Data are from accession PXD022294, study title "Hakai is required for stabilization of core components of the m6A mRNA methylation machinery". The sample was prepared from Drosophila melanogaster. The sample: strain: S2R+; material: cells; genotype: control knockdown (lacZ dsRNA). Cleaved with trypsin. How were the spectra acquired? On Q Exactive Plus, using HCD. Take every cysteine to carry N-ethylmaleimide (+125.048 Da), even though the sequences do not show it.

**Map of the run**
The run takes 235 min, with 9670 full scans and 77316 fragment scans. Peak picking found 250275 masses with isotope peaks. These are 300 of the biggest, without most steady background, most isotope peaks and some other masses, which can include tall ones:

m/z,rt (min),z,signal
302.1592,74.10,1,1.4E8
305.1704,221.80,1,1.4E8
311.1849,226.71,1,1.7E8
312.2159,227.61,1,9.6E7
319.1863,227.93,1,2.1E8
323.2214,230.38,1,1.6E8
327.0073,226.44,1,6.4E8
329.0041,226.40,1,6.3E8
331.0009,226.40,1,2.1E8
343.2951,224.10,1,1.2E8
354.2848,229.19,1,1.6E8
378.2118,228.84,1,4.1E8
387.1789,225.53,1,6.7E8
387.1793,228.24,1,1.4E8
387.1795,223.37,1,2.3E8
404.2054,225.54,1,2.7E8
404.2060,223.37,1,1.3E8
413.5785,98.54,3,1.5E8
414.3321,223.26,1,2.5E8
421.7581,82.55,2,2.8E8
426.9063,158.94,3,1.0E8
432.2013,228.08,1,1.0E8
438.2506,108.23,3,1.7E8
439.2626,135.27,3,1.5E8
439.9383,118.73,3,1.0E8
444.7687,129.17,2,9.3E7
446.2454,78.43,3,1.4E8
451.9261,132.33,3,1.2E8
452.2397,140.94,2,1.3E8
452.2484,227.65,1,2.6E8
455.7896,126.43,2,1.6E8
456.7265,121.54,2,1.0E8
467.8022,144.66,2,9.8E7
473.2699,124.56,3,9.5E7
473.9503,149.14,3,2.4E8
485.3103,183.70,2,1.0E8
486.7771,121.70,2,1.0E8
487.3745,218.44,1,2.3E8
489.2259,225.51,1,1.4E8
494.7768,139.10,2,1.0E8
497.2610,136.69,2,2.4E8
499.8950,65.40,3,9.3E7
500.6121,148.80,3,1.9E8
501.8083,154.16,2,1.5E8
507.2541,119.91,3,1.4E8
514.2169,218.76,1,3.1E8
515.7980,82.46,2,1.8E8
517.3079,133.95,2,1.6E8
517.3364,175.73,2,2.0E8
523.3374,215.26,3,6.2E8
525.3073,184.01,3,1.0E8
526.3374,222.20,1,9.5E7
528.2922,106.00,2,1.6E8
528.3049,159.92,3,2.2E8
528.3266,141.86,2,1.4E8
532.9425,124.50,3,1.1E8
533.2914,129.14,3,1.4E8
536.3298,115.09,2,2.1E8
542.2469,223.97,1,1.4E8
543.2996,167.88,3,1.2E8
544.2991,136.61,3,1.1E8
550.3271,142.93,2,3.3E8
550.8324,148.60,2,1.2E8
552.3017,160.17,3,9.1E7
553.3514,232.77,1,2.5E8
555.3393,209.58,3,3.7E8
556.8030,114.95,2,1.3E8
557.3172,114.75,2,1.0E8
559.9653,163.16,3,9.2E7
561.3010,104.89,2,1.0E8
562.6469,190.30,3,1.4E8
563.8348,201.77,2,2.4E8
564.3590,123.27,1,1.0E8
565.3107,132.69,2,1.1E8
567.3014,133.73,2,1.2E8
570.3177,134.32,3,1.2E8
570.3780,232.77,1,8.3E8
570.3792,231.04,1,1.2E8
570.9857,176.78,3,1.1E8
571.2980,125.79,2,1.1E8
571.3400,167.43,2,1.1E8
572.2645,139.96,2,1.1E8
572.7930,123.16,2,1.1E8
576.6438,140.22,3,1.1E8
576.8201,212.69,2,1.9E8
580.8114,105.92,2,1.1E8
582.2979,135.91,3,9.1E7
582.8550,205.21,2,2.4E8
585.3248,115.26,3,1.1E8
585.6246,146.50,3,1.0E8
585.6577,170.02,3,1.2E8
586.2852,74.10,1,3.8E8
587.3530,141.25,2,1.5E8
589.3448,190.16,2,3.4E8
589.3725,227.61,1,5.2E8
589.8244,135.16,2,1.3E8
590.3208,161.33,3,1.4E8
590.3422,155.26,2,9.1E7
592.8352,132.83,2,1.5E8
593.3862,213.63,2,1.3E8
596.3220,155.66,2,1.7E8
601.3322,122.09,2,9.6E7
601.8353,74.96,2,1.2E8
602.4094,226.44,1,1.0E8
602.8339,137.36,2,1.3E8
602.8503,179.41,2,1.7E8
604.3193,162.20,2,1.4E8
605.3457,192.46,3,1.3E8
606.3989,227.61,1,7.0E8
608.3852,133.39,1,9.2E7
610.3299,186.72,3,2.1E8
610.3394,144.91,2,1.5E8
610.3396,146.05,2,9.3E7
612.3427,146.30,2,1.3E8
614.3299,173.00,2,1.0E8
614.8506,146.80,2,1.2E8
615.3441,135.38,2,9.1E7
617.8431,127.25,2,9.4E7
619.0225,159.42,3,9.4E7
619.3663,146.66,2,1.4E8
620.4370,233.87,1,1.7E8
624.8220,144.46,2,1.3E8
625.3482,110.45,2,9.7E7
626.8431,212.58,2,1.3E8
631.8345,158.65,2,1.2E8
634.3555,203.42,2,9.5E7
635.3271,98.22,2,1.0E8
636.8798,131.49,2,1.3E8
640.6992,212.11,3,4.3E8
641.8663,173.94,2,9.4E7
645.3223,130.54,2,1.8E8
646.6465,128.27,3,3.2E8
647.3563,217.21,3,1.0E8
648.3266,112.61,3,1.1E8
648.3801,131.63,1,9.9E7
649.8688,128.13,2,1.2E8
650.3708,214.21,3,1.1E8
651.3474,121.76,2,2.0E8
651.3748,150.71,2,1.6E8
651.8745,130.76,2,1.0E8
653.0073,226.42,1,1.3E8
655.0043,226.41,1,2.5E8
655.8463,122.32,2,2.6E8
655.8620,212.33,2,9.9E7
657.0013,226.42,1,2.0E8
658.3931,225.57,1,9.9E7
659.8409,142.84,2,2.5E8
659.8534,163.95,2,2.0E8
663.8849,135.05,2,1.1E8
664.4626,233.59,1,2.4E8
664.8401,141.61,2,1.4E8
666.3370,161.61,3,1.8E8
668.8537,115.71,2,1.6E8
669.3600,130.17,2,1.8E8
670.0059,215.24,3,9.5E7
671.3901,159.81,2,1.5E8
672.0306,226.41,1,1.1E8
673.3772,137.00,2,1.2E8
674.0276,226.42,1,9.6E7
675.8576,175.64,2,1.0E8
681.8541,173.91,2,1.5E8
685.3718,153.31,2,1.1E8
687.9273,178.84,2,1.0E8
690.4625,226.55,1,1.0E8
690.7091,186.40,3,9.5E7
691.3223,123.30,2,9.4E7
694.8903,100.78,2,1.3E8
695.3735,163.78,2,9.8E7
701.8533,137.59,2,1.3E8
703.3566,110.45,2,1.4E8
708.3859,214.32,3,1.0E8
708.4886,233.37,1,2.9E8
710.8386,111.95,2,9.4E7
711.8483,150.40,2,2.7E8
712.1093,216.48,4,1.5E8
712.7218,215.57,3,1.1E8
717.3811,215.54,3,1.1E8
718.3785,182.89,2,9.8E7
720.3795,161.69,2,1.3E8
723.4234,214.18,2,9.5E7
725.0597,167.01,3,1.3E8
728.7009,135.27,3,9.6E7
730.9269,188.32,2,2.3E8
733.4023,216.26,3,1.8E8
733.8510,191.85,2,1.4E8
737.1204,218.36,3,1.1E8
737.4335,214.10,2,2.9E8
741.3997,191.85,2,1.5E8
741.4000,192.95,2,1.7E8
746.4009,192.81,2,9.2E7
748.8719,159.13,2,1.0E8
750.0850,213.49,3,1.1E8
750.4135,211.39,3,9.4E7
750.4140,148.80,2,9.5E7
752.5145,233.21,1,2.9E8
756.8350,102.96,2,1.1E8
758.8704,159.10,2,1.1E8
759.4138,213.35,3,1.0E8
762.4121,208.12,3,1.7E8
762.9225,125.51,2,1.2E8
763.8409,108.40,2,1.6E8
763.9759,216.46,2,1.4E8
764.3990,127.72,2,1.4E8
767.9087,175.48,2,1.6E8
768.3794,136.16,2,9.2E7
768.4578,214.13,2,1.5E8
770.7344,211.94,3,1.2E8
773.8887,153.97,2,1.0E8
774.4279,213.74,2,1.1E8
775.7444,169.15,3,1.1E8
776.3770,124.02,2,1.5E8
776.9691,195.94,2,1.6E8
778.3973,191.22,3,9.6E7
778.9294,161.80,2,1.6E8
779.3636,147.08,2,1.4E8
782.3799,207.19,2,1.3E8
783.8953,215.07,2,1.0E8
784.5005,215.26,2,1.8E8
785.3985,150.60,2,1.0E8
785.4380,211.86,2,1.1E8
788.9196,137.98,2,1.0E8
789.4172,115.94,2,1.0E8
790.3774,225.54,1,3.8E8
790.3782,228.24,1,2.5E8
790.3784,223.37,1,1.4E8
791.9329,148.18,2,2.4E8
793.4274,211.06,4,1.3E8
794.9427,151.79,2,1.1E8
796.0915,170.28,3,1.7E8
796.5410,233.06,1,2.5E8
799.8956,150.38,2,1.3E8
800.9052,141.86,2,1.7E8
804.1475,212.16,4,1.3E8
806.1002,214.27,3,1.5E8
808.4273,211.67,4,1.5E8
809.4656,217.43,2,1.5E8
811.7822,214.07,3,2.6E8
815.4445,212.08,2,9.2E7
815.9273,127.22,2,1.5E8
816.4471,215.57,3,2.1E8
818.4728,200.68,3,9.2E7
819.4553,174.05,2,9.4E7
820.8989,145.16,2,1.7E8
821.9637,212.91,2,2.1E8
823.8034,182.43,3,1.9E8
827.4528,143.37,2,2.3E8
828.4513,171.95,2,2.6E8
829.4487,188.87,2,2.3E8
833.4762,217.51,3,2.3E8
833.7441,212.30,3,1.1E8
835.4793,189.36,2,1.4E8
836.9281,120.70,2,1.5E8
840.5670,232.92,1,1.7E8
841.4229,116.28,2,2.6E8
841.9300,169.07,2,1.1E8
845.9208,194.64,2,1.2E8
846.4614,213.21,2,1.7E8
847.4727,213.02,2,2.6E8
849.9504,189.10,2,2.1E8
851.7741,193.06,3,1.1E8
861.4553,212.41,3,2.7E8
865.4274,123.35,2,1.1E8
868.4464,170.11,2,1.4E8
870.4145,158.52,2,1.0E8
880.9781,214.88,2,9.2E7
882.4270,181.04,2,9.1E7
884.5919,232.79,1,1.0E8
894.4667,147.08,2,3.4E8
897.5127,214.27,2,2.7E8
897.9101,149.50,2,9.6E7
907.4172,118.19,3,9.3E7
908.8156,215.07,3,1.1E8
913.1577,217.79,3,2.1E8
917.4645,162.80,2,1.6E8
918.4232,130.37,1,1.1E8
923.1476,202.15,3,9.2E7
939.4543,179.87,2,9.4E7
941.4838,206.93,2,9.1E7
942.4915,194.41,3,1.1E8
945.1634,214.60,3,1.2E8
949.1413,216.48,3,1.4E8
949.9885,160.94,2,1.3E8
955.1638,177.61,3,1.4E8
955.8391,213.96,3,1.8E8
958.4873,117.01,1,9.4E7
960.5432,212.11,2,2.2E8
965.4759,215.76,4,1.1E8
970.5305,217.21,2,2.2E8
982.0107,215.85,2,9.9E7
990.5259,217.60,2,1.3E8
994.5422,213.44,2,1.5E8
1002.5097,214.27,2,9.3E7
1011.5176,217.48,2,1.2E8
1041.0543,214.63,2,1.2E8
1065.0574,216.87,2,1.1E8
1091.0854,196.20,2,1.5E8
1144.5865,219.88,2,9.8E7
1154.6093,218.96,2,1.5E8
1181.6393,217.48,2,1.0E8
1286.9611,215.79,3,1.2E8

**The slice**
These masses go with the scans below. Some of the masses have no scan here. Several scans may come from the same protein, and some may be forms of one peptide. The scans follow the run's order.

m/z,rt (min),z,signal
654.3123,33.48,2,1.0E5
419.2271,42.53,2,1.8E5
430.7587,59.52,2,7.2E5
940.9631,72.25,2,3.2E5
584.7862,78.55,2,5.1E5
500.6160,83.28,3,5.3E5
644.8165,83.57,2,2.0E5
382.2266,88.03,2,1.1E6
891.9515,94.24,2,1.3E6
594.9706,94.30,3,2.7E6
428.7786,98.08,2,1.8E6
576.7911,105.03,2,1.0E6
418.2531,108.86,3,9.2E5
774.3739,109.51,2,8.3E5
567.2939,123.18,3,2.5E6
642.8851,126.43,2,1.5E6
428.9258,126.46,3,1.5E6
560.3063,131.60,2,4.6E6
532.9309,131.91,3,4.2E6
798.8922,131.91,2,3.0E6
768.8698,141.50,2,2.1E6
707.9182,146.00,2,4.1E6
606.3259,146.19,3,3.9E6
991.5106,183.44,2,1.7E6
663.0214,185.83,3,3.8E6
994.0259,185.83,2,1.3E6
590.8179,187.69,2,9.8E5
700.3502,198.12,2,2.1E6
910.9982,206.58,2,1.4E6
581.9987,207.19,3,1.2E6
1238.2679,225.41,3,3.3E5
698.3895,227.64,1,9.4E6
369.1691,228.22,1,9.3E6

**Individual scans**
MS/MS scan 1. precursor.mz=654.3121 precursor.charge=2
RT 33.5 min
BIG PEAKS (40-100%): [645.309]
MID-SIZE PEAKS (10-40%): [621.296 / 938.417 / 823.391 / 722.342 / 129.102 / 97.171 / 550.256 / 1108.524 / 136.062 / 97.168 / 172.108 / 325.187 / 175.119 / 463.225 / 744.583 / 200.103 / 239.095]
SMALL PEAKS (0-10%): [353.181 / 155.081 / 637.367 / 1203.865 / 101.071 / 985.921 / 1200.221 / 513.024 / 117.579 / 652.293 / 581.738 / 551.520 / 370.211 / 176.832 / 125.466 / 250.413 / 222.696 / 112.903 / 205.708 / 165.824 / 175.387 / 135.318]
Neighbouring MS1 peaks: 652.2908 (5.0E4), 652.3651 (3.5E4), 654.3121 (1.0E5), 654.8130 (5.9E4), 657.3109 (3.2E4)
ID: QAGLDTTASSSNR, very high, 99%
Source protein: ATP-dependent DNA helicase Q4 (RecQ4, Q9VSE6)
Ions assigned: 101.071 = a1, 172.108 = a2, 175.119 = y1, 200.103 = b2, 353.181 = b4-NH3, 370.211 = b4, 463.225 = y4, 550.256 = y5, 621.296 = y6, 645.309 = prec-H2O(2+), 722.342 = y7, 823.391 = y8, 938.417 = y9, 1108.524 = y11

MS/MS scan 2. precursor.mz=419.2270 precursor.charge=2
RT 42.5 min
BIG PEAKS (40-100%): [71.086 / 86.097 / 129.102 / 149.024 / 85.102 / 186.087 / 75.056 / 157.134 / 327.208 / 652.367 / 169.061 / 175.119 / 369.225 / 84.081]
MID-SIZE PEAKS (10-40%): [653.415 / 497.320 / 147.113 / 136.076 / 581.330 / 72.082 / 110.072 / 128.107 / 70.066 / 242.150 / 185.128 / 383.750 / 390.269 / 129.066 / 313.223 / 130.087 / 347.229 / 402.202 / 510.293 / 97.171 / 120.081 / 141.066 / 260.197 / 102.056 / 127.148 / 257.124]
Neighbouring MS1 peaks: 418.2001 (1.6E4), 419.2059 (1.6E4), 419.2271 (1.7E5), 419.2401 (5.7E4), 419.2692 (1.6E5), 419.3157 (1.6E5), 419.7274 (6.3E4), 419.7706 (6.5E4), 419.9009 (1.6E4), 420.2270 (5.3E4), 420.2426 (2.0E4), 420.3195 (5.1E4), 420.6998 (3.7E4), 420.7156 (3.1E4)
ID: GQAAYSIK, very high, 99%
Source protein: T-complex protein 1 subunit alpha (CCT1, P12613)
Ions assigned: 84.081 = Imm-K-NH3, 86.097 = Imm-L/I, 129.102 = y1-H2O, 130.087 = y1-NH3, 136.076 = Imm-Y, 147.113 = y1, 169.061 = b2-NH3, 186.087 = b2, 257.124 = b3, 260.197 = y2, 347.229 = y3, 510.293 = y4, 581.330 = y5, 652.367 = y6

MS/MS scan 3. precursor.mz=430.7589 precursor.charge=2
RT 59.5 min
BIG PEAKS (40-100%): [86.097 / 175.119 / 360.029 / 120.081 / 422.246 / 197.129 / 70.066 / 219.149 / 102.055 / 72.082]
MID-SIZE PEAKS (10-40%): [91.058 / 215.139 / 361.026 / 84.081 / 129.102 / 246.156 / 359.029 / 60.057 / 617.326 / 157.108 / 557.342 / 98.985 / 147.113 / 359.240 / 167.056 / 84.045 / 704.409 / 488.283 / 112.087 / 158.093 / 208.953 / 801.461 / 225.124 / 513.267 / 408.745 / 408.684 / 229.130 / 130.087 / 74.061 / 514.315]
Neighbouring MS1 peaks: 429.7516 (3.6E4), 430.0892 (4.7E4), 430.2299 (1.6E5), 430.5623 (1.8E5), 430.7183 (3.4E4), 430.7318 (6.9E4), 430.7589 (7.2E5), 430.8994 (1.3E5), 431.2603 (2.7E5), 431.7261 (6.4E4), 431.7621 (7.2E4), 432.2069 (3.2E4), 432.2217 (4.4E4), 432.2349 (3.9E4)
ID: RFPITAR, high, 90%
Ions assigned: 70.066 = Imm-P, 74.061 = Imm-T, 86.097 = Imm-L/I, 112.087 = Imm-R-NH3, 120.081 = Imm-F, 157.108 = y1-H2O, 158.093 = y1-NH3, 175.119 = y1, 229.130 = y2-NH3, 246.156 = y2, 422.246 = prec-NH3(2+), 514.315 = b4, 557.342 = y5, 704.409 = y6

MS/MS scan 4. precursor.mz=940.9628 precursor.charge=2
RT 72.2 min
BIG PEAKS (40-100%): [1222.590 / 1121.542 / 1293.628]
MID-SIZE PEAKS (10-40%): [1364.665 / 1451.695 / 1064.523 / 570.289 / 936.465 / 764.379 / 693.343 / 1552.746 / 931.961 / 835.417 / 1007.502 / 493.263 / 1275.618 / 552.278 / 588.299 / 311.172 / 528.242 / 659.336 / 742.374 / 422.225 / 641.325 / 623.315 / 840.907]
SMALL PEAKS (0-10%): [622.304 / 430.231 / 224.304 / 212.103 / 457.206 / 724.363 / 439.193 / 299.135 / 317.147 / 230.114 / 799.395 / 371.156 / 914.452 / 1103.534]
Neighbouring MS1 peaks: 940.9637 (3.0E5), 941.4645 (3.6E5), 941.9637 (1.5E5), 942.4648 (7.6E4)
ID: LSQTSAATGGATAAAEASTSK, very high, 99%
Source protein: Sequoia, isoform A (seq, A1Z995)
Ions assigned: 212.103 = internal QT-H2O, 230.114 = internal QT, 299.135 = internal SQT-H2O, 311.172 = b3-H2O, 317.147 = internal SQT, 422.225 = y4, 430.231 = b4, 493.263 = y5, 570.289 = b6-H2O, 588.299 = b6, 622.304 = y6, 641.325 = b7-H2O, 659.336 = b7, 693.343 = y7, 742.374 = b8-H2O, 764.379 = y8, 799.395 = b9-H2O, 835.417 = y9, 840.907 = y19(2+), 931.961 = prec-H2O(2+), 936.465 = y10, 1007.502 = y11, 1064.523 = y12, 1103.534 = y13-H2O, 1121.542 = y13, 1222.590 = y14, 1275.618 = y15-H2O, 1293.628 = y15, 1364.665 = y16, 1451.695 = y17, 1552.746 = y18

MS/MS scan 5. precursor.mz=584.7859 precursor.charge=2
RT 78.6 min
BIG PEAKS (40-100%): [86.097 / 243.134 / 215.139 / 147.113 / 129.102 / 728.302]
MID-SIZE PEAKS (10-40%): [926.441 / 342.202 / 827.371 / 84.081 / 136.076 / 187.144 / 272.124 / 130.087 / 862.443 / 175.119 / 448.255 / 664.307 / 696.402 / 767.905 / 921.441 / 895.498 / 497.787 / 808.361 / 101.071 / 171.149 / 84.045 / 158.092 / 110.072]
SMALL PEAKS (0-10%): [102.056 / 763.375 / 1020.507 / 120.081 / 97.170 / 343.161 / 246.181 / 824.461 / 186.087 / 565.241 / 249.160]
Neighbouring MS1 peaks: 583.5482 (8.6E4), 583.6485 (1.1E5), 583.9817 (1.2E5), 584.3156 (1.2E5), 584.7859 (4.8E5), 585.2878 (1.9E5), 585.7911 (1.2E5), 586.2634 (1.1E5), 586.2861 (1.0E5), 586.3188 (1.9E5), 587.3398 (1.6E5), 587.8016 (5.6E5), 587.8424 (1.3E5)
ID: LEVVYM[+15.9949]NER, very high, 99%
Source protein: Nuclear receptor binding SET domain protein (NSD, Q8MT36)
Ions assigned: 84.045 = Imm-E-H2O, 86.097 = Imm-L/I, 102.056 = Imm-E, 136.076 = Imm-Y, 158.092 = y1-NH3, 175.119 = y1, 215.139 = a2, 243.134 = b2, 342.202 = b3, 565.241 = y4, 664.307 = y5-CH4SO, 728.302 = y5, 763.375 = y6-CH4SO, 827.371 = y6, 862.443 = y7-CH4SO, 926.441 = y7

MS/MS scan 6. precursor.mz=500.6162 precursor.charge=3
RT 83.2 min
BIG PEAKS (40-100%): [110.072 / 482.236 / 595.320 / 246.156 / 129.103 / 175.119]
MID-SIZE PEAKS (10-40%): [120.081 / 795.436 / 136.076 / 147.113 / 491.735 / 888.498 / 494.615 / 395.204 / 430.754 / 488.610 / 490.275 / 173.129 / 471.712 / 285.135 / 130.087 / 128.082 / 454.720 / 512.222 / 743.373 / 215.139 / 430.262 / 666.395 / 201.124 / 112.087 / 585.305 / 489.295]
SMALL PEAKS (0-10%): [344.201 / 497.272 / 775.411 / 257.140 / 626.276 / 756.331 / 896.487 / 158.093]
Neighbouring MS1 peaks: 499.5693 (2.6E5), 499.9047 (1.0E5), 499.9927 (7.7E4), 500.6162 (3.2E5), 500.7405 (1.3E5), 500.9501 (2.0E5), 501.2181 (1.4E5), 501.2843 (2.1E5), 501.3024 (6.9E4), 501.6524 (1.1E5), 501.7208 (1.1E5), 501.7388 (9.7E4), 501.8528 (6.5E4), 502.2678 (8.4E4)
ID: QKIHPTSIISGYR, very high, 99%
Source protein: T-complex protein 1 subunit alpha (CCT1, P12613)
Ions assigned: 110.072 = Imm-H, 112.087 = Imm-R-NH3, 136.076 = Imm-Y, 158.093 = y1-NH3, 173.129 = internal SI-CO, 175.119 = y1, 201.124 = internal SI, 344.201 = b6-H2O(2+), 395.204 = y3, 482.236 = y4, 489.295 = b4-H2O, 490.275 = b4-NH3, 494.615 = prec-H2O(3+), 497.272 = y9(2+), 595.320 = y5, 775.411 = b7-NH3, 795.436 = y7, 888.498 = b8-NH3, 896.487 = y8

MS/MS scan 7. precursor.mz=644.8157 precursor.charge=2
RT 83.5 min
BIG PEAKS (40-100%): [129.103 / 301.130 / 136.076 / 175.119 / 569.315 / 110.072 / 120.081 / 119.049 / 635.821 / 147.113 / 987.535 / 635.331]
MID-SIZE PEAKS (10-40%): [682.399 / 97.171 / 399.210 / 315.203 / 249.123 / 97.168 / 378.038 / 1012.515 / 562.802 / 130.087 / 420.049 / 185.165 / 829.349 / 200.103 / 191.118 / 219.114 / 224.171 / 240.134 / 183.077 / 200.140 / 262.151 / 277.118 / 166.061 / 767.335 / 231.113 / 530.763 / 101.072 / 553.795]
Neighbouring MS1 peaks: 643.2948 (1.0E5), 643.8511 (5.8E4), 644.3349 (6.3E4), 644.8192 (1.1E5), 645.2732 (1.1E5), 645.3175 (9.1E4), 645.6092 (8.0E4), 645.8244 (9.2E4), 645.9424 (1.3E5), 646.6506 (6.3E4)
ID: EFSNELGISHR, moderate, 70%
Source protein: Vacuolar protein sorting-associated protein 8 homolog (Vps8, Q9VRX2), if the peptide is right
Ions assigned: 110.072 = Imm-H, 120.081 = Imm-F, 175.119 = y1, 249.123 = a2, 277.118 = b2, 399.210 = y3, 569.315 = y5, 682.399 = y6, 1012.515 = y9

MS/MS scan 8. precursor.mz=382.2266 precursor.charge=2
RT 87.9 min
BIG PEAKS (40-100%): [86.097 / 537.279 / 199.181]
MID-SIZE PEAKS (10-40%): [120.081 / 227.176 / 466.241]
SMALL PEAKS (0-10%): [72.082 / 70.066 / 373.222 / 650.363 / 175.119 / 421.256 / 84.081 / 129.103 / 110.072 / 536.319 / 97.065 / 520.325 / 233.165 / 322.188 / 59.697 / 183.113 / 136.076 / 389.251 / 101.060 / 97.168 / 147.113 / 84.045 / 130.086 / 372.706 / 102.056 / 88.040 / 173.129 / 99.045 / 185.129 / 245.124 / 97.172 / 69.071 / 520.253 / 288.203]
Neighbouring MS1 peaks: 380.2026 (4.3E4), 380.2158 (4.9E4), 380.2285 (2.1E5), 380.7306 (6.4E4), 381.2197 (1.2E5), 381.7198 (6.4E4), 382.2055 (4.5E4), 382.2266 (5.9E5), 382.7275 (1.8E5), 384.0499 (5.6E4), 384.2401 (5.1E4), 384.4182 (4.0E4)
ID: LLAGFSR, moderate, 70%
Source protein: Vacuolar protein sorting-associated protein 8 homolog (Vps8, Q9VRX2), if the peptide is right
Ions assigned: 86.097 = Imm-L/I, 120.081 = Imm-F, 175.119 = y1, 185.129 = internal LA, 199.181 = a2, 227.176 = b2, 245.124 = y2-NH3, 373.222 = prec-H2O(2+), 466.241 = y4, 520.253 = y5-NH3, 537.279 = y5, 650.363 = y6

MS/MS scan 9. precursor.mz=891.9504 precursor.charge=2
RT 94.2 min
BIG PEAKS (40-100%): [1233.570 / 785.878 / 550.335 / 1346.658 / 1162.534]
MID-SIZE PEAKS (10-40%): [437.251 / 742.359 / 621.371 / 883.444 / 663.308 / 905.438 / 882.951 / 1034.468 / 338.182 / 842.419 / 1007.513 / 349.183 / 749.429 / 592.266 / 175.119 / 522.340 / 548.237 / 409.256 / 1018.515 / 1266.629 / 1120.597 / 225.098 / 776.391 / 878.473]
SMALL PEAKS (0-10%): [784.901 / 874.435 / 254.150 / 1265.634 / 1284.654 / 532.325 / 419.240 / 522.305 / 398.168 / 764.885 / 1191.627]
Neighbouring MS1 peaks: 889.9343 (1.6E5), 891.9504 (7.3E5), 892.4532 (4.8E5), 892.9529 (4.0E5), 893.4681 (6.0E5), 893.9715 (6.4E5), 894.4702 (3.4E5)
ID: VLSHLAQEEIANESSR, very high, 99%
Source protein: Vacuolar protein sorting-associated protein 8 homolog (Vps8, Q9VRX2)
Ions assigned: 175.119 = y1, 225.098 = internal SH, 338.182 = internal LSH, 349.183 = y3, 409.256 = a4, 419.240 = b4-H2O, 437.251 = b4, 522.340 = a5, 532.325 = b5-H2O, 550.335 = b5, 592.266 = y5, 621.371 = b6, 663.308 = y6, 742.359 = y13(2+), 749.429 = b7, 776.391 = y7, 785.878 = y14(2+), 842.419 = y15(2+), 878.473 = b8, 882.951 = prec-H2O(2+), 883.444 = prec-NH3(2+), 905.438 = y8, 1007.513 = b9, 1034.468 = y9, 1120.597 = b10, 1162.534 = y10, 1191.627 = b11, 1233.570 = y11, 1346.658 = y12

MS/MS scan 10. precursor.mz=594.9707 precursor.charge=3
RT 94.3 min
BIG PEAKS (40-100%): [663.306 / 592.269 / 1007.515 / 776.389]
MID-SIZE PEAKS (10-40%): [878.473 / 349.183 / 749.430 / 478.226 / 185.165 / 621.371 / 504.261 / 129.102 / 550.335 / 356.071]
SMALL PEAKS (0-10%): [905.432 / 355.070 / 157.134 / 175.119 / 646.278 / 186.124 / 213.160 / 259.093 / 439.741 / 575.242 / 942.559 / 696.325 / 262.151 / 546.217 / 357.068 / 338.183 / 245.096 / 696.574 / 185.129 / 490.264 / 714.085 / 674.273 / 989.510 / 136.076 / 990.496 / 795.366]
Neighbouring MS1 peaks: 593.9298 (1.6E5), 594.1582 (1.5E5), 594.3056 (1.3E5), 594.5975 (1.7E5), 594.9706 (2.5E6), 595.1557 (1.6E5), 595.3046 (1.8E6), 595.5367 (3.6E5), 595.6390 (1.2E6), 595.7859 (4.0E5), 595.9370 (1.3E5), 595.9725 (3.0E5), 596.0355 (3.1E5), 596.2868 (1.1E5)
Same neutral mass as scan 9, at another charge and at about the same time. Recurring here: that scan's b8, b9, y1, y3, y5, y6, y7 and y8.
ID: VLSHLAQEEIANESSR, very high, 99%
Source protein: Vacuolar protein sorting-associated protein 8 homolog (Vps8, Q9VRX2)
Ions assigned: 157.134 = internal LA-CO, 175.119 = y1, 185.129 = internal LA, 185.165 = a2, 213.160 = b2, 259.093 = internal EE, 262.151 = y2, 338.183 = internal LSH, 349.183 = y3, 439.741 = b8(2+), 478.226 = y4, 504.261 = b9(2+), 550.335 = b5, 575.242 = y5-NH3, 592.269 = y5, 621.371 = b6, 646.278 = y6-NH3, 663.306 = y6, 749.430 = b7, 776.389 = y7, 878.473 = b8, 905.432 = y8, 989.510 = b9-H2O, 990.496 = b9-NH3, 1007.515 = b9

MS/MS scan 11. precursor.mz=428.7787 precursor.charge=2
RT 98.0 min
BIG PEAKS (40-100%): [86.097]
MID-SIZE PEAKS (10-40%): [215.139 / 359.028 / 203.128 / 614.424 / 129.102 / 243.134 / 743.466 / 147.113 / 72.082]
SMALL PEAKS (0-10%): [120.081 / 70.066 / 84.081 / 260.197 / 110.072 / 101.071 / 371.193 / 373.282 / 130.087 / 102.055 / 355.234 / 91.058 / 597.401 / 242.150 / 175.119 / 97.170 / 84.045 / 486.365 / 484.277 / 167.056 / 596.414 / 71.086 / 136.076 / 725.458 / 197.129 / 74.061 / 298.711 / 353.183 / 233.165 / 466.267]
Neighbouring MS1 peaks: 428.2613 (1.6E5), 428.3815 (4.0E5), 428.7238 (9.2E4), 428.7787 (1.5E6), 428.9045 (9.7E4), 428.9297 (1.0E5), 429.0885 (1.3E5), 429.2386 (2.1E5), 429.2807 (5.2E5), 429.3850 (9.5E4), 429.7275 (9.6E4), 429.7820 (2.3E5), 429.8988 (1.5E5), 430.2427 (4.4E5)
ID: LEQIIIK, moderate, 80%; else LEQLILK, very low, 20%
Leucine and isoleucine cannot be told apart here.
Source protein: Vacuolar protein sorting-associated protein 8 homolog (Vps8, Q9VRX2)
Ions assigned, assuming the first: 84.045 = Imm-E-H2O, 84.081 = Imm-K-NH3, 86.097 = Imm-L/I, 101.071 = Imm-Q, 102.055 = Imm-E, 129.102 = y1-H2O, 130.087 = y1-NH3, 147.113 = y1, 215.139 = a2, 242.150 = internal QI, 243.134 = b2, 260.197 = y2, 353.183 = b3-H2O, 355.234 = internal QII, 371.193 = b3, 373.282 = y3, 466.267 = b4-H2O, 484.277 = b4, 486.365 = y4, 597.401 = y5-NH3, 614.424 = y5, 725.458 = y6-H2O, 743.466 = y6

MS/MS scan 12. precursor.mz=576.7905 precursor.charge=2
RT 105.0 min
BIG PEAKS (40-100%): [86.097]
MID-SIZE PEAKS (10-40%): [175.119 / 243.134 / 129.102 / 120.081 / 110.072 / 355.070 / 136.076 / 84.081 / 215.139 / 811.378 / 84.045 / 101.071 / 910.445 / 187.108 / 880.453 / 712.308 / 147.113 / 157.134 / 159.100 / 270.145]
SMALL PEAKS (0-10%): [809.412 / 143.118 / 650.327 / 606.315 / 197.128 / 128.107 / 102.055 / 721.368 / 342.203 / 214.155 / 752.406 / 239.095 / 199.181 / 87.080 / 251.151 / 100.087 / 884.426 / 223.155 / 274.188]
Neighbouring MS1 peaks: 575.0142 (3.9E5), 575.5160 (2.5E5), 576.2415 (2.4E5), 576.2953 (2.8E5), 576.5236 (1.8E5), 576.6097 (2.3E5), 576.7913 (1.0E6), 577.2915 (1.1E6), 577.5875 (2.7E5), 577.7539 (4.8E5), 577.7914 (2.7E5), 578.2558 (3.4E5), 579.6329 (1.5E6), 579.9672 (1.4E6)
Against scan 5, the neutral mass is about 15.99 Da lighter. The peaks in common include scan 5's b2, b3 and y1. Moved by the same mass: that scan's y5 to 712.308, y6 to 811.378, y7 to 910.445.
ID: LEVVYMNER, very high, 98%
Source protein: Nuclear receptor binding SET domain protein (NSD, Q8MT36)
Ions assigned: 84.045 = Imm-E-H2O, 86.097 = Imm-L/I, 102.055 = Imm-E, 136.076 = Imm-Y, 175.119 = y1, 215.139 = a2, 243.134 = b2, 342.203 = b3, 712.308 = y5, 811.378 = y6, 910.445 = y7

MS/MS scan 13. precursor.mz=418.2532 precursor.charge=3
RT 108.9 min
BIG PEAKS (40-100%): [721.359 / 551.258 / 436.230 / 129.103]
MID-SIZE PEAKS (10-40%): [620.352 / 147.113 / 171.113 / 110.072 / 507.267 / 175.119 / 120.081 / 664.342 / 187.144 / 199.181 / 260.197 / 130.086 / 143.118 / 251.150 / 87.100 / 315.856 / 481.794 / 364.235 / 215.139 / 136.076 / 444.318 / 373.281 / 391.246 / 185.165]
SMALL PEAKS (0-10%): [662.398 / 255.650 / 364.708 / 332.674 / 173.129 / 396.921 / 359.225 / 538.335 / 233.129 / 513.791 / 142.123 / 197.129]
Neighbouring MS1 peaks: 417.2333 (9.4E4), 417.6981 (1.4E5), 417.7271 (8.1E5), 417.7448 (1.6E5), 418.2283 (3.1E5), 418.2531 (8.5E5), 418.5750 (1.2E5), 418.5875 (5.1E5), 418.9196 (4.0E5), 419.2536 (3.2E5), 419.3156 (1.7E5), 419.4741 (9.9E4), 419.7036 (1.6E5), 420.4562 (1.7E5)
ID: ILHLANM[+15.9949]AIIK, very high, 99%
Source protein: ATP-dependent DNA helicase Q4 (RecQ4, Q9VSE6)
Ions assigned: 110.072 = Imm-H, 129.103 = y1-H2O, 130.086 = y1-NH3, 147.113 = y1, 187.144 = y3(2+), 199.181 = a2, 260.197 = y2, 364.235 = b3, 373.281 = y3, 396.921 = prec-CH4SO(3+), 436.230 = internal HLAN, 444.318 = y4, 481.794 = y9-CH4SO(2+), 513.791 = y9(2+), 662.398 = b6

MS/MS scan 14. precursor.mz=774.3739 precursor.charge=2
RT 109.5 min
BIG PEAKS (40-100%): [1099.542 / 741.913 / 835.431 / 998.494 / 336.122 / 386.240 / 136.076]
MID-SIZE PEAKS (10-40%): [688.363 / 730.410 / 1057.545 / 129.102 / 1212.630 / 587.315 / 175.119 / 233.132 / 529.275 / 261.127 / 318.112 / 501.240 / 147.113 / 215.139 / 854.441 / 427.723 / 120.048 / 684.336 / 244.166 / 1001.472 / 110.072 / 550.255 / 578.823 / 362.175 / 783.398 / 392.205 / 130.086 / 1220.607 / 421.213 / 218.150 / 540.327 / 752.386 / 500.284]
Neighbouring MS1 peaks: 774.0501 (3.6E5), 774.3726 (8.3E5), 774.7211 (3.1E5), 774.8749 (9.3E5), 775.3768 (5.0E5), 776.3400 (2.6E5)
ID: STM[+15.9949]ITYFTSNPAAK, very high, 99%
Source protein: Presenilins-associated rhomboid-like protein, mitochondrial (rho-7, A1Z8R8)
Ions assigned: 129.102 = y1-H2O, 130.086 = y1-NH3, 136.076 = Imm-Y, 147.113 = y1, 215.139 = internal IT, 218.150 = y2, 233.132 = internal M[+15.9949]I-CO, 261.127 = internal M[+15.9949]I, 318.112 = b3-H2O, 336.122 = b3, 362.175 = internal TM[+15.9949]I, 386.240 = y4, 500.284 = y5, 550.255 = b5, 587.315 = y6, 688.363 = y7, 835.431 = y8, 998.494 = y9, 1099.542 = y10, 1212.630 = y11
Probably co-isolated: RDEPSVVAM[+15.9949]VYPFTGDHKQK, 3+, precursor 774.05. Ions: 540.327 = y4, 684.336 = b6, 783.398 = b7, 854.441 = b8, 1001.472 = b9, 1057.545 = y9, 1220.607 = y10

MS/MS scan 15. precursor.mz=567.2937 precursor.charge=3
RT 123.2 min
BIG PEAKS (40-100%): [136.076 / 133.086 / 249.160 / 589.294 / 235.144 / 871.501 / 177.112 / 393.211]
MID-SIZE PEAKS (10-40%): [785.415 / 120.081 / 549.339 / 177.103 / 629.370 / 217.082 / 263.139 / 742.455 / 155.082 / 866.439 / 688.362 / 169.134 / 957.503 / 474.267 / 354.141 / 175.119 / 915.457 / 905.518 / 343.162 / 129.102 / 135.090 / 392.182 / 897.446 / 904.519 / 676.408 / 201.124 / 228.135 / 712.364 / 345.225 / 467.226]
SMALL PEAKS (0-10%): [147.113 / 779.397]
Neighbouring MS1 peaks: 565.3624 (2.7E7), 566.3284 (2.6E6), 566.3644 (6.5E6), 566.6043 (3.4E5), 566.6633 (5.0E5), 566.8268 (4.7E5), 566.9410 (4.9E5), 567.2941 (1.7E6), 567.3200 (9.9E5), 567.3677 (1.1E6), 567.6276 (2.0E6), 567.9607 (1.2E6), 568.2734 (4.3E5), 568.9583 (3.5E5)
ID: YISEHLTAPVDELGR, very high, 99%
Source protein: T-complex protein 1 subunit alpha (CCT1, P12613)
Ions assigned: 136.076 = Imm-Y, 175.119 = y1, 249.160 = a2, 345.225 = y3, 354.141 = internal SEH, 393.211 = y7(2+), 467.226 = internal ISEH, 474.267 = y4, 589.294 = y5, 688.362 = y6, 712.364 = y13(2+), 785.415 = y7, 897.446 = b8-H2O, 915.457 = b8, 957.503 = y9

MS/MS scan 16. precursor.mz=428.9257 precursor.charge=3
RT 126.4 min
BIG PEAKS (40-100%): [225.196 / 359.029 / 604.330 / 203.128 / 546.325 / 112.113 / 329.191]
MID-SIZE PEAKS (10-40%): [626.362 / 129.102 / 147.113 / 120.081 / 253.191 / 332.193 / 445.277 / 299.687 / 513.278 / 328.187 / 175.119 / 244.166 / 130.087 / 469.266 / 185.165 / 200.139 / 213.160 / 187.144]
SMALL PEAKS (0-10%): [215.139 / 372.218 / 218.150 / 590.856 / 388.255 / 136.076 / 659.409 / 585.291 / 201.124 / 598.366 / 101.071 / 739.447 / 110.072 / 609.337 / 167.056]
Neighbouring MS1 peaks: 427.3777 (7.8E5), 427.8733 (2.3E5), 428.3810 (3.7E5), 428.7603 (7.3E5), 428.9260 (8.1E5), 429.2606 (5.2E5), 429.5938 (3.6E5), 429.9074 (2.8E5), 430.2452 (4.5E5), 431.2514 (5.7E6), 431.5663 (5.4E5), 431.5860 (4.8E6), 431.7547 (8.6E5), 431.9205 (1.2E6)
ID: NLRELLTINAK, very high, 99%
Source protein: Vacuolar protein sorting-associated protein 8 homolog (Vps8, Q9VRX2)
Ions assigned: 129.102 = y1-H2O, 130.087 = y1-NH3, 147.113 = y1, 200.139 = a2, 201.124 = y2-NH3, 218.150 = y2, 332.193 = y3, 445.277 = y4, 513.278 = b4, 546.325 = y5, 598.366 = a5, 609.337 = b5-NH3, 626.362 = b5, 659.409 = y6, 739.447 = b6

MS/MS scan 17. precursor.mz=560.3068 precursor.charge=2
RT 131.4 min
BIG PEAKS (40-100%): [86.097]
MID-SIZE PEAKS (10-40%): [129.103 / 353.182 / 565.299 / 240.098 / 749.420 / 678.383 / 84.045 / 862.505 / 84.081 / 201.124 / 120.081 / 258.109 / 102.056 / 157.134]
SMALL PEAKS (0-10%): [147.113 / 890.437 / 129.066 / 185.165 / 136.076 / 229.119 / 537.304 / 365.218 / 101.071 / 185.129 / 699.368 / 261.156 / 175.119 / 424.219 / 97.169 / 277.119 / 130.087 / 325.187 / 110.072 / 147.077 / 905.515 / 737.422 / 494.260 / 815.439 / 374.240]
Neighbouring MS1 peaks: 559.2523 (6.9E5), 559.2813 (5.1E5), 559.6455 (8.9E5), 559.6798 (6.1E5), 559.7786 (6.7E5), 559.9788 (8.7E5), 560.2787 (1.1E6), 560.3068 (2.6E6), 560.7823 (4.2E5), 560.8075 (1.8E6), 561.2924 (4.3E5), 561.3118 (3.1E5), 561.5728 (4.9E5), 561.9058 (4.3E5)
ID: EQLAIAEFAK, very high, 99%
Source protein: T-complex protein 1 subunit alpha (CCT1, P12613)
Ions assigned: 84.045 = Imm-E-H2O, 84.081 = Imm-K-NH3, 86.097 = Imm-L/I, 101.071 = Imm-Q, 102.056 = a1, 120.081 = Imm-F, 129.103 = y1-H2O, 130.087 = y1-NH3, 147.113 = y1, 157.134 = internal LA-CO, 185.129 = internal LA, 201.124 = y2-NH3, 240.098 = b2-H2O, 258.109 = b2, 277.119 = internal EF, 353.182 = b3-H2O, 365.218 = y3, 424.219 = b4-H2O, 494.260 = y4, 537.304 = b5-H2O, 565.299 = y5, 678.383 = y6, 749.420 = y7, 862.505 = y8

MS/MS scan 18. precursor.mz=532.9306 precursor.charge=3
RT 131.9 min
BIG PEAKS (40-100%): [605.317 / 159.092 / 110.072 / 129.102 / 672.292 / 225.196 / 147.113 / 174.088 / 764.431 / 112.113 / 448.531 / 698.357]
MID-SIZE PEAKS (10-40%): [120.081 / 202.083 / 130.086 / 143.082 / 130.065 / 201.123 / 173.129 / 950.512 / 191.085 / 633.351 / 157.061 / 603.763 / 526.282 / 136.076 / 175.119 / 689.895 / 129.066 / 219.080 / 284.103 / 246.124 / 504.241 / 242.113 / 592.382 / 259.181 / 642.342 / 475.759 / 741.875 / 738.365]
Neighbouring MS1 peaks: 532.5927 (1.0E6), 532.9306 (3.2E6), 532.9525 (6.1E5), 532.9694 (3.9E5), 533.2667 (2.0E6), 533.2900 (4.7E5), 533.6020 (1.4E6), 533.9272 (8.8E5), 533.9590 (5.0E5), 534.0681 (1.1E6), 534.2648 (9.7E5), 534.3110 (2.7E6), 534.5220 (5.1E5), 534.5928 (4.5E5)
ID: NSWGTTWGDKGFIK, very high, 99%
Source protein: Cathepsin L1 (CtsL1, Q95029)
Ions assigned: 120.081 = Imm-F, 129.102 = y1-H2O, 130.086 = y1-NH3, 147.113 = y1, 159.092 = Imm-W, 174.088 = a2, 202.083 = b2, 475.759 = y8(2+), 526.282 = y9(2+), 592.382 = y5, 605.317 = y11(2+), 698.357 = y12(2+), 741.875 = y13(2+), 764.431 = y7, 950.512 = y8

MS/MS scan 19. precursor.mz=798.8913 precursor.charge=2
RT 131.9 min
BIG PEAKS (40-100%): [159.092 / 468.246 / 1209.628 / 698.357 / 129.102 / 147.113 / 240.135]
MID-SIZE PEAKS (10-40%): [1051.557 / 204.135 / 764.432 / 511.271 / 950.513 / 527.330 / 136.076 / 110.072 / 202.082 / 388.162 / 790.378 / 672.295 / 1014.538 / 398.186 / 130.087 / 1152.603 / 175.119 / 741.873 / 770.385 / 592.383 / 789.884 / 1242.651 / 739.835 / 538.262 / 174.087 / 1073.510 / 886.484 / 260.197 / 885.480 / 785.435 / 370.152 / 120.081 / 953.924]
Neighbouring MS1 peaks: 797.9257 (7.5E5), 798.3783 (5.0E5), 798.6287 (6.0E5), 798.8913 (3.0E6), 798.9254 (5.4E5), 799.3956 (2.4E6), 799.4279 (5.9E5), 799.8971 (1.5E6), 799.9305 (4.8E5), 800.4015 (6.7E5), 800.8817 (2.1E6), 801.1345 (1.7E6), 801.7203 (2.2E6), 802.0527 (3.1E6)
Same neutral mass as scan 18, in a different charge state and at about the same time. The peaks in common include scan 18's b2, y1, y5, y7, y8, y12(2+) and y13(2+).
ID: NSWGTTWGDKGFIK, very high, 99%
Source protein: Cathepsin L1 (CtsL1, Q95029)
Ions assigned: 120.081 = Imm-F, 129.102 = y1-H2O, 130.087 = y1-NH3, 147.113 = y1, 159.092 = Imm-W, 174.087 = a2, 202.082 = b2, 260.197 = y2, 370.152 = b3-H2O, 388.162 = b3, 592.383 = y5, 698.357 = y12(2+), 741.873 = y13(2+), 764.432 = y7, 789.884 = prec-H2O(2+), 790.378 = prec-NH3(2+), 950.513 = y8, 1051.557 = y9, 1152.603 = y10, 1209.628 = y11

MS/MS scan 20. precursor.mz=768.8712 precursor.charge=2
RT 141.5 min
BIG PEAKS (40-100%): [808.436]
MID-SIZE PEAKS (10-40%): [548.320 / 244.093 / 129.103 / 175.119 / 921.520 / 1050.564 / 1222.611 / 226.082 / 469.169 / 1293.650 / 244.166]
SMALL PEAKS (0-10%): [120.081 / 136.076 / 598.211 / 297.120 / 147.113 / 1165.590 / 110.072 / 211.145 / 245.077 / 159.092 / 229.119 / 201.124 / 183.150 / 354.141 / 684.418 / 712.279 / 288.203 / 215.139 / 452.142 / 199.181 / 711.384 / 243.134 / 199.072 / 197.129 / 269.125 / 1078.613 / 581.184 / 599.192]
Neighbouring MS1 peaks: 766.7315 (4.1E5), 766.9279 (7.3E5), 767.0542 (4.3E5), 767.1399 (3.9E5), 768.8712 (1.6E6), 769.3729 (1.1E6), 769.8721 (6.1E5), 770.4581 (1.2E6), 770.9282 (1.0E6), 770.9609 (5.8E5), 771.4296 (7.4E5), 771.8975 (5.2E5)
ID: ENAGDELPYPYLR, very high, 99%
Source protein: Vacuolar protein sorting-associated protein 8 homolog (Vps8, Q9VRX2)
Ions assigned: 136.076 = Imm-Y, 175.119 = y1, 183.150 = internal LP-CO, 211.145 = internal LP, 215.139 = internal EL-CO, 226.082 = b2-H2O, 243.134 = internal EL, 244.093 = b2, 245.077 = internal DE, 288.203 = y2, 297.120 = b3-H2O, 354.141 = b4-H2O, 469.169 = b5-H2O, 548.320 = y4, 598.211 = b6-H2O, 599.192 = b6-NH3, 711.384 = y5, 712.279 = b7-NH3, 808.436 = y6, 921.520 = y7, 1050.564 = y8, 1165.590 = y9, 1222.611 = y10, 1293.650 = y11

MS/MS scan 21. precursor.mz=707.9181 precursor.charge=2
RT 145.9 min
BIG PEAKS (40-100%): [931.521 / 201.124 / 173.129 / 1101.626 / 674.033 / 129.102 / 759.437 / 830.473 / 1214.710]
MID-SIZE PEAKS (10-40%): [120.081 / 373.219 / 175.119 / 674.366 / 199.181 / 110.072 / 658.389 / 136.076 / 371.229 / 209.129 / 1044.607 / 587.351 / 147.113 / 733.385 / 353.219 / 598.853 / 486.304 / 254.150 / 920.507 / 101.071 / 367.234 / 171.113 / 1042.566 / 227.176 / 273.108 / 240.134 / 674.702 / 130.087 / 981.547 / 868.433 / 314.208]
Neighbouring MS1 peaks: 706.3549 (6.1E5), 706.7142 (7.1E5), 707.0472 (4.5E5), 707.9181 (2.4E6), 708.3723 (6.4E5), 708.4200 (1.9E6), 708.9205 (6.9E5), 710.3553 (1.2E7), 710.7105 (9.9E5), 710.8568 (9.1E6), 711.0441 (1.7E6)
ID: TVLGLTATATLPTR, very high, 99%
Source protein: ATP-dependent DNA helicase Q4 (RecQ4, Q9VSE6)
Ions assigned: 171.113 = internal LG, 173.129 = a2, 175.119 = y1, 201.124 = b2, 314.208 = b3, 353.219 = b4-H2O, 371.229 = b4, 373.219 = y3, 486.304 = y4, 587.351 = y5, 598.853 = y12-H2O(2+), 658.389 = y6, 759.437 = y7, 830.473 = y8, 931.521 = y9, 1044.607 = y10, 1101.626 = y11, 1214.710 = y12

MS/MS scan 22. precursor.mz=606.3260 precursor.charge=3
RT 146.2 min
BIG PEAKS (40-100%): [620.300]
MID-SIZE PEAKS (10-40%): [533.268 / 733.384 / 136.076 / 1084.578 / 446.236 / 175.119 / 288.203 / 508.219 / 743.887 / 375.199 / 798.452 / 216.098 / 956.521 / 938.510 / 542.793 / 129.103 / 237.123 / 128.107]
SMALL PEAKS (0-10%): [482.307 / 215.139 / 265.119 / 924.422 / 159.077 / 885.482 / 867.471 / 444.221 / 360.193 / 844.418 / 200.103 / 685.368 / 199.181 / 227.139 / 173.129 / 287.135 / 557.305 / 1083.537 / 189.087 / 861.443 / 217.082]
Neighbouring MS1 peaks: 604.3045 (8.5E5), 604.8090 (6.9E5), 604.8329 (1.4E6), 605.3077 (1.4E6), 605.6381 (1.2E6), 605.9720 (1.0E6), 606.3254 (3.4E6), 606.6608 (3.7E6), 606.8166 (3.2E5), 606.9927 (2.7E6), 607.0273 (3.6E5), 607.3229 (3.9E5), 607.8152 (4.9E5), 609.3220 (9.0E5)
ID: YTLLHGISAQLSSAAER, very high, 99%
Source protein: Vacuolar protein sorting-associated protein 8 homolog (Vps8, Q9VRX2)
Ions assigned: 136.076 = Imm-Y, 159.077 = internal SA, 175.119 = y1, 200.103 = internal AQ, 215.139 = internal TL, 237.123 = a2, 265.119 = b2, 287.135 = y2-NH3, 360.193 = b3-H2O, 375.199 = y3, 446.236 = y4, 533.268 = y5, 542.793 = b10(2+), 620.300 = y6, 685.368 = b6, 733.384 = y7, 798.452 = b7, 844.418 = y8-NH3, 861.443 = y8, 867.471 = b8-H2O, 885.482 = b8, 938.510 = b9-H2O, 956.521 = b9, 1084.578 = b10

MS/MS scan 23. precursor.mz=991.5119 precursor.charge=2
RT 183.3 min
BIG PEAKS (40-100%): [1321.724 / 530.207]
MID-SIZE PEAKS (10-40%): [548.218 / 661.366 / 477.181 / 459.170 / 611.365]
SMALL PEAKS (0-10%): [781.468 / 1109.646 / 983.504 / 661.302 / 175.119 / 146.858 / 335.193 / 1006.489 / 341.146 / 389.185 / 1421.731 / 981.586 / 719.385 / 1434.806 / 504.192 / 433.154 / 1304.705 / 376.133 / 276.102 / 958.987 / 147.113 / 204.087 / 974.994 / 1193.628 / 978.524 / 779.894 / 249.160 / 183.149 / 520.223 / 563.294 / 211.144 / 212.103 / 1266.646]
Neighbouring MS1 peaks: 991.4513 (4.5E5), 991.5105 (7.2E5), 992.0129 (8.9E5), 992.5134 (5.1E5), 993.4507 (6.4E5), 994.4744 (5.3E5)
ID: CFTAIPDQSIGLPRPNK, very high, 99%
Source protein: Vacuolar protein sorting-associated protein 8 homolog (Vps8, Q9VRX2)
Ions assigned: 147.113 = y1, 183.149 = internal IP-CO, 211.144 = internal IP, 212.103 = internal PN, 341.146 = internal PDQ, 376.133 = b2, 459.170 = b3-H2O, 477.181 = b3, 520.223 = a4, 530.207 = b4-H2O, 548.218 = b4, 611.365 = y5, 661.302 = b5, 661.366 = y12(2+), 781.468 = y7, 981.586 = y9, 1109.646 = y10, 1304.705 = y12-NH3, 1321.724 = y12, 1434.806 = y13

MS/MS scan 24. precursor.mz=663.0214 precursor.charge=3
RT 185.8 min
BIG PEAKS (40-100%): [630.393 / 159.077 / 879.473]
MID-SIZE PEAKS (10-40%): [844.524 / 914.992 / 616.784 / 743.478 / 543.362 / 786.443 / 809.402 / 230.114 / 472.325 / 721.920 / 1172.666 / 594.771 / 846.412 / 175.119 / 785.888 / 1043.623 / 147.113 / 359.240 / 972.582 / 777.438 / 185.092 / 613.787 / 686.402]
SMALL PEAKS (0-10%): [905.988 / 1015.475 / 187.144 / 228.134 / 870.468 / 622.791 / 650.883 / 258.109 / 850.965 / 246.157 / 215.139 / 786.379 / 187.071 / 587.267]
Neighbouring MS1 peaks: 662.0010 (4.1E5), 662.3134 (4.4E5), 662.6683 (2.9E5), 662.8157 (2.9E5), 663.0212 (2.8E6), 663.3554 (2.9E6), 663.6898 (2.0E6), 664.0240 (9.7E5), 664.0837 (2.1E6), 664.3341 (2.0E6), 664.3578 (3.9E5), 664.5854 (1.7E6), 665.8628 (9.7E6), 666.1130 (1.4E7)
ID: SAAGEEAAKEAQTISALLAR, very high, 99%
Source protein: Vacuolar protein sorting-associated protein 8 homolog (Vps8, Q9VRX2)
Ions assigned: 159.077 = b2, 175.119 = y1, 187.071 = internal GE, 187.144 = internal TI-CO, 215.139 = internal TI, 230.114 = b3, 246.157 = y2, 258.109 = internal AGE, 359.240 = y3, 472.325 = y4, 543.362 = y5, 613.787 = b13-H2O(2+), 622.791 = b13(2+), 630.393 = y6, 650.883 = y12(2+), 686.402 = y13(2+), 721.920 = y14(2+), 743.478 = y7, 777.438 = y15-H2O(2+), 786.443 = y15(2+), 844.524 = y8, 850.965 = y16(2+), 870.468 = y17-H2O(2+), 879.473 = y17(2+), 905.988 = y18-H2O(2+), 914.992 = y18(2+), 972.582 = y9, 1015.475 = b11, 1043.623 = y10, 1172.666 = y11

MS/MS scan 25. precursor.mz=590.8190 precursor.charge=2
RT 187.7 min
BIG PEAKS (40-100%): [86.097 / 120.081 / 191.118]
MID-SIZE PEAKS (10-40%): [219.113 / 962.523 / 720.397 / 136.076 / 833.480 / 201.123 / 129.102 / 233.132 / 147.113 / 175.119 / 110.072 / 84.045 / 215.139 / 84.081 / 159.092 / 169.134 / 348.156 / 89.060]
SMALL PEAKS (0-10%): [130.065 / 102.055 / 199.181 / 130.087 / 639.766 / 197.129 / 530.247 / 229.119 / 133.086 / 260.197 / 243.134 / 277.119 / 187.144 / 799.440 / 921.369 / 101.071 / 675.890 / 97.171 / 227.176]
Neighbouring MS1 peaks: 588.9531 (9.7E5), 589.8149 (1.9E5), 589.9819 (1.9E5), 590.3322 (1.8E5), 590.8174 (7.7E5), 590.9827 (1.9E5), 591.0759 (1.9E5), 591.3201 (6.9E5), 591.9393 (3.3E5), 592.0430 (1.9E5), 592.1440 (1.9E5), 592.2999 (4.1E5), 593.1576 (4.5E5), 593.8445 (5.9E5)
ID: AFELSMELLK, very high, 99%
Source protein: Vacuolar protein sorting-associated protein 8 homolog (Vps8, Q9VRX2)
Ions assigned: 84.045 = Imm-E-H2O, 84.081 = Imm-K-NH3, 86.097 = Imm-L/I, 102.055 = Imm-E, 120.081 = Imm-F, 129.102 = y1-H2O, 130.087 = y1-NH3, 147.113 = y1, 191.118 = a2, 199.181 = internal LL-CO, 201.123 = internal LS, 215.139 = internal EL-CO, 219.113 = b2, 227.176 = internal LL, 243.134 = internal EL, 260.197 = y2, 277.119 = internal FE, 348.156 = b3, 720.397 = y6, 833.480 = y7, 962.523 = y8

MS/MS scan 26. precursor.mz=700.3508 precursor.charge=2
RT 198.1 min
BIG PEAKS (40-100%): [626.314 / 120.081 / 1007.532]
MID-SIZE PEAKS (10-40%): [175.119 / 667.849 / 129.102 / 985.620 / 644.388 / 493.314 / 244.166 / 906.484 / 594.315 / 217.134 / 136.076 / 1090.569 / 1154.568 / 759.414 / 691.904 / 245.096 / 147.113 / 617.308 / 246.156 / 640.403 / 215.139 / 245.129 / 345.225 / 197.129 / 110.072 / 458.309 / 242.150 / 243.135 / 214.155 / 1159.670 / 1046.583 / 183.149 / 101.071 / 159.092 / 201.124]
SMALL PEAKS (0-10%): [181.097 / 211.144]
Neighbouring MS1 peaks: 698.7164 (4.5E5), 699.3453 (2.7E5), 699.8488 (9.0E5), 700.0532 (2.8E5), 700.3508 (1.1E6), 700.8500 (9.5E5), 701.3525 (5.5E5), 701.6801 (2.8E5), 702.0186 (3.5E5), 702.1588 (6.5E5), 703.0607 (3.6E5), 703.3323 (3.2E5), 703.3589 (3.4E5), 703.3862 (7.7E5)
ID: FPM[+15.9949]TFDWIVAR selected as M+1, high, 90%
Source protein: Integrator complex subunit 5 (omd, Q9VFS6)
Ions assigned: 120.081 = Imm-F, 159.092 = Imm-W, 175.119 = y1, 217.134 = a2, 245.096 = internal PM[+15.9949], 245.129 = b2, 246.156 = y2, 345.225 = y3, 458.309 = y4, 594.315 = y10-CH4SO(2+), 617.308 = y10-H2O(2+), 626.314 = y10(2+), 644.388 = y5, 667.849 = prec-CH4SO(2+), 759.414 = y6, 906.484 = y7, 1007.532 = y8, 1090.569 = y9-CH4SO, 1154.568 = y9

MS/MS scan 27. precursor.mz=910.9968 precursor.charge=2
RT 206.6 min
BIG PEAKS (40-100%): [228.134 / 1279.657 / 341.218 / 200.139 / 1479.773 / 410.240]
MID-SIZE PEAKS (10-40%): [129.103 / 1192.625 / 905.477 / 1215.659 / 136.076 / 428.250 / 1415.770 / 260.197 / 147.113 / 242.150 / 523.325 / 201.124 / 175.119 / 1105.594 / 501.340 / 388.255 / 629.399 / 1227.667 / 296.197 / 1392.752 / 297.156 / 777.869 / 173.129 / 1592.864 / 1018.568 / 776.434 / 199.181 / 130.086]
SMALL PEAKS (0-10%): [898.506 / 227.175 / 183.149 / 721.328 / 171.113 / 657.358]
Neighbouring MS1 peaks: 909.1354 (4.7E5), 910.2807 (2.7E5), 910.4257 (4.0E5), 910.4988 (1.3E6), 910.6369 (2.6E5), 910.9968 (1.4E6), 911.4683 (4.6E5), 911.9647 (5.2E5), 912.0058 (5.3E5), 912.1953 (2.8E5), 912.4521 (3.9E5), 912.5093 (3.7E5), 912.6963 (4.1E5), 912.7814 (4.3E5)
ID: NLISISSSLEM[+15.9949]GALQLK selected as M+1, very high, 99%
Source protein: Vacuolar protein sorting-associated protein 8 homolog (Vps8, Q9VRX2)
Ions assigned: 129.103 = y1-H2O, 130.086 = y1-NH3, 147.113 = y1, 173.129 = internal IS-CO, 199.181 = internal LI-CO, 200.139 = a2, 201.124 = internal IS, 227.175 = internal LI, 228.134 = b2, 242.150 = internal LQ, 260.197 = y2, 341.218 = b3, 388.255 = y3, 410.240 = b4-H2O, 428.250 = b4, 501.340 = y4, 523.325 = b5-H2O, 629.399 = y6, 776.434 = y7, 905.477 = y8, 1018.568 = y9, 1105.594 = y10, 1192.625 = y11, 1215.659 = y12-CH4SO, 1279.657 = y12, 1392.752 = y13, 1415.770 = y14-CH4SO, 1479.773 = y14, 1592.864 = y15

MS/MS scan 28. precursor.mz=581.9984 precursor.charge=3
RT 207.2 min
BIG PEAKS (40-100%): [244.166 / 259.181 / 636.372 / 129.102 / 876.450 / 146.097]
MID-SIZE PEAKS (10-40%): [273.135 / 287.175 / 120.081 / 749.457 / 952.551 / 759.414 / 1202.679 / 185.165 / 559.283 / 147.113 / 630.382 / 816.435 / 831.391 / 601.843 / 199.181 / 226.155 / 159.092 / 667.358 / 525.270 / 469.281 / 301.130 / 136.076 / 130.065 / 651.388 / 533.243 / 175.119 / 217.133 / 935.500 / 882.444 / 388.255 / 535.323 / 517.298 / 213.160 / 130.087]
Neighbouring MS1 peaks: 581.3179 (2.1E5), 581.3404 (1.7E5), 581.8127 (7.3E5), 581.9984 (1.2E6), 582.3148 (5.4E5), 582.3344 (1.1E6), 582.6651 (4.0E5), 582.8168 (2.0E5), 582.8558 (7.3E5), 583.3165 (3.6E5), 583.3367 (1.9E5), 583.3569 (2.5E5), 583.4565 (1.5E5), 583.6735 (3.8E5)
ID: NWIKPENLLTFAGLK, very high, 99%
Source protein: Nuclear receptor binding SET domain protein (NSD, Q8MT36)
Ions assigned: 120.081 = Imm-F, 129.102 = y1-H2O, 130.087 = y1-NH3, 147.113 = y1, 159.092 = Imm-W, 273.135 = a2, 301.130 = b2, 388.255 = y4, 535.323 = y5, 601.843 = y11(2+), 636.372 = y6, 749.457 = y7, 882.444 = b7, 1202.679 = y11

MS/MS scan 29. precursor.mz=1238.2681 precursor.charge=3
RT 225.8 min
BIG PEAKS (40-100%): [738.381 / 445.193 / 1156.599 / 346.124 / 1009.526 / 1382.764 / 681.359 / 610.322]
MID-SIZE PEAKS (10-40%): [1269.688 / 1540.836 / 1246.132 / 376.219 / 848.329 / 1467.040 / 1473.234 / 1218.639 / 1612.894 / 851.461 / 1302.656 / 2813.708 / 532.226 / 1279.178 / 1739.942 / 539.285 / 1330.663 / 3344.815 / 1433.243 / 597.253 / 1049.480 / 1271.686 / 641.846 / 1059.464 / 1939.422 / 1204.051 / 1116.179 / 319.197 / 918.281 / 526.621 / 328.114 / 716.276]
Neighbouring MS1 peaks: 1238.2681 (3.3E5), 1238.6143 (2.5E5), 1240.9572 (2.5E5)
ID: no confident match

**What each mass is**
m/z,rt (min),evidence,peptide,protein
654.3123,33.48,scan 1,QAGLDTTASSSNR,RecQ4
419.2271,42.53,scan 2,GQAAYSIK,CCT1
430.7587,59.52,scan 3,RFPITAR,-
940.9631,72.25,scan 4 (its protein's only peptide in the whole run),LSQTSAATGGATAAAEASTSK,seq (rests on one peptide)
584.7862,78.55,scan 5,LEVVYM[+15.9949]NER,NSD
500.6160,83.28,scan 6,QKIHPTSIISGYR,CCT1
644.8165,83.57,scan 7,EFSNELGISHR (uncertain),"Vps8, if the peptide is right"
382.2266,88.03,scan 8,LLAGFSR (uncertain),"Vps8, if the peptide is right"
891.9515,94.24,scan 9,VLSHLAQEEIANESSR,Vps8
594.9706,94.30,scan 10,VLSHLAQEEIANESSR,Vps8
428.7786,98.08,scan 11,LEQIIIK (I or L uncertain),Vps8
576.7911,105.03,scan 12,LEVVYMNER,NSD
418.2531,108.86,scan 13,ILHLANM[+15.9949]AIIK,RecQ4
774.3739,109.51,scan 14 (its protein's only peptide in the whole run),STM[+15.9949]ITYFTSNPAAK,rho-7 (rests on one peptide)
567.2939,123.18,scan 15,YISEHLTAPVDELGR,CCT1
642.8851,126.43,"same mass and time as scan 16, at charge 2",NLRELLTINAK,Vps8
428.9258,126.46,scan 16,NLRELLTINAK,Vps8
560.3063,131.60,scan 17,EQLAIAEFAK,CCT1
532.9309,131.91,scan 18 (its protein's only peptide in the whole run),NSWGTTWGDKGFIK,CtsL1 (rests on one peptide)
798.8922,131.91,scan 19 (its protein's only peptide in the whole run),NSWGTTWGDKGFIK,CtsL1 (rests on one peptide)
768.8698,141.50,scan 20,ENAGDELPYPYLR,Vps8
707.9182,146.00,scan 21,TVLGLTATATLPTR,RecQ4
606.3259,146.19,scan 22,YTLLHGISAQLSSAAER,Vps8
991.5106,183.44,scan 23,CFTAIPDQSIGLPRPNK,Vps8
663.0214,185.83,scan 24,SAAGEEAAKEAQTISALLAR,Vps8
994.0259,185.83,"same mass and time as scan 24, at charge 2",SAAGEEAAKEAQTISALLAR,Vps8
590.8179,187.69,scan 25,AFELSMELLK,Vps8
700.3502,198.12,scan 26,FPM[+15.9949]TFDWIVAR selected as M+1,omd
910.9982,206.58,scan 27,NLISISSSLEM[+15.9949]GALQLK selected as M+1,Vps8
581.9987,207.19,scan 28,NWIKPENLLTFAGLK,NSD
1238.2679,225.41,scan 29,unknown,-
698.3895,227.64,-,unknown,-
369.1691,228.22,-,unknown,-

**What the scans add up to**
- Scans 1, 13 and 21: 3 peptides of ATP-dependent DNA helicase Q4 (RecQ4, Q9VSE6). These scans cover residues 822-834, 1030-1043 and 1566-1576 of its 1579 residues.
- Scans 2, 6, 15 and 17: 4 peptides of T-complex protein 1 subunit alpha (CCT1, P12613). These scans cover residues 113-125, 134-148, 189-196 and 437-446 of its 557 residues.
- Scans 5, 12 and 28: 2 peptides of Nuclear receptor binding SET domain protein (NSD, Q8MT36). These scans cover residues 455-469 and 1236-1244 of its 1427 residues.
- Scans 9, 10, 11, 16, 20, 22, 23, 24, 25 and 27: 9 peptides of Vacuolar protein sorting-associated protein 8 homolog (Vps8, Q9VRX2). These scans cover residues 101-117, 591-597, 695-707, 786-801, 890-900, 1004-1033 and 1189-1222 of its 1229 residues. Scans 7 and 8 may belong here too.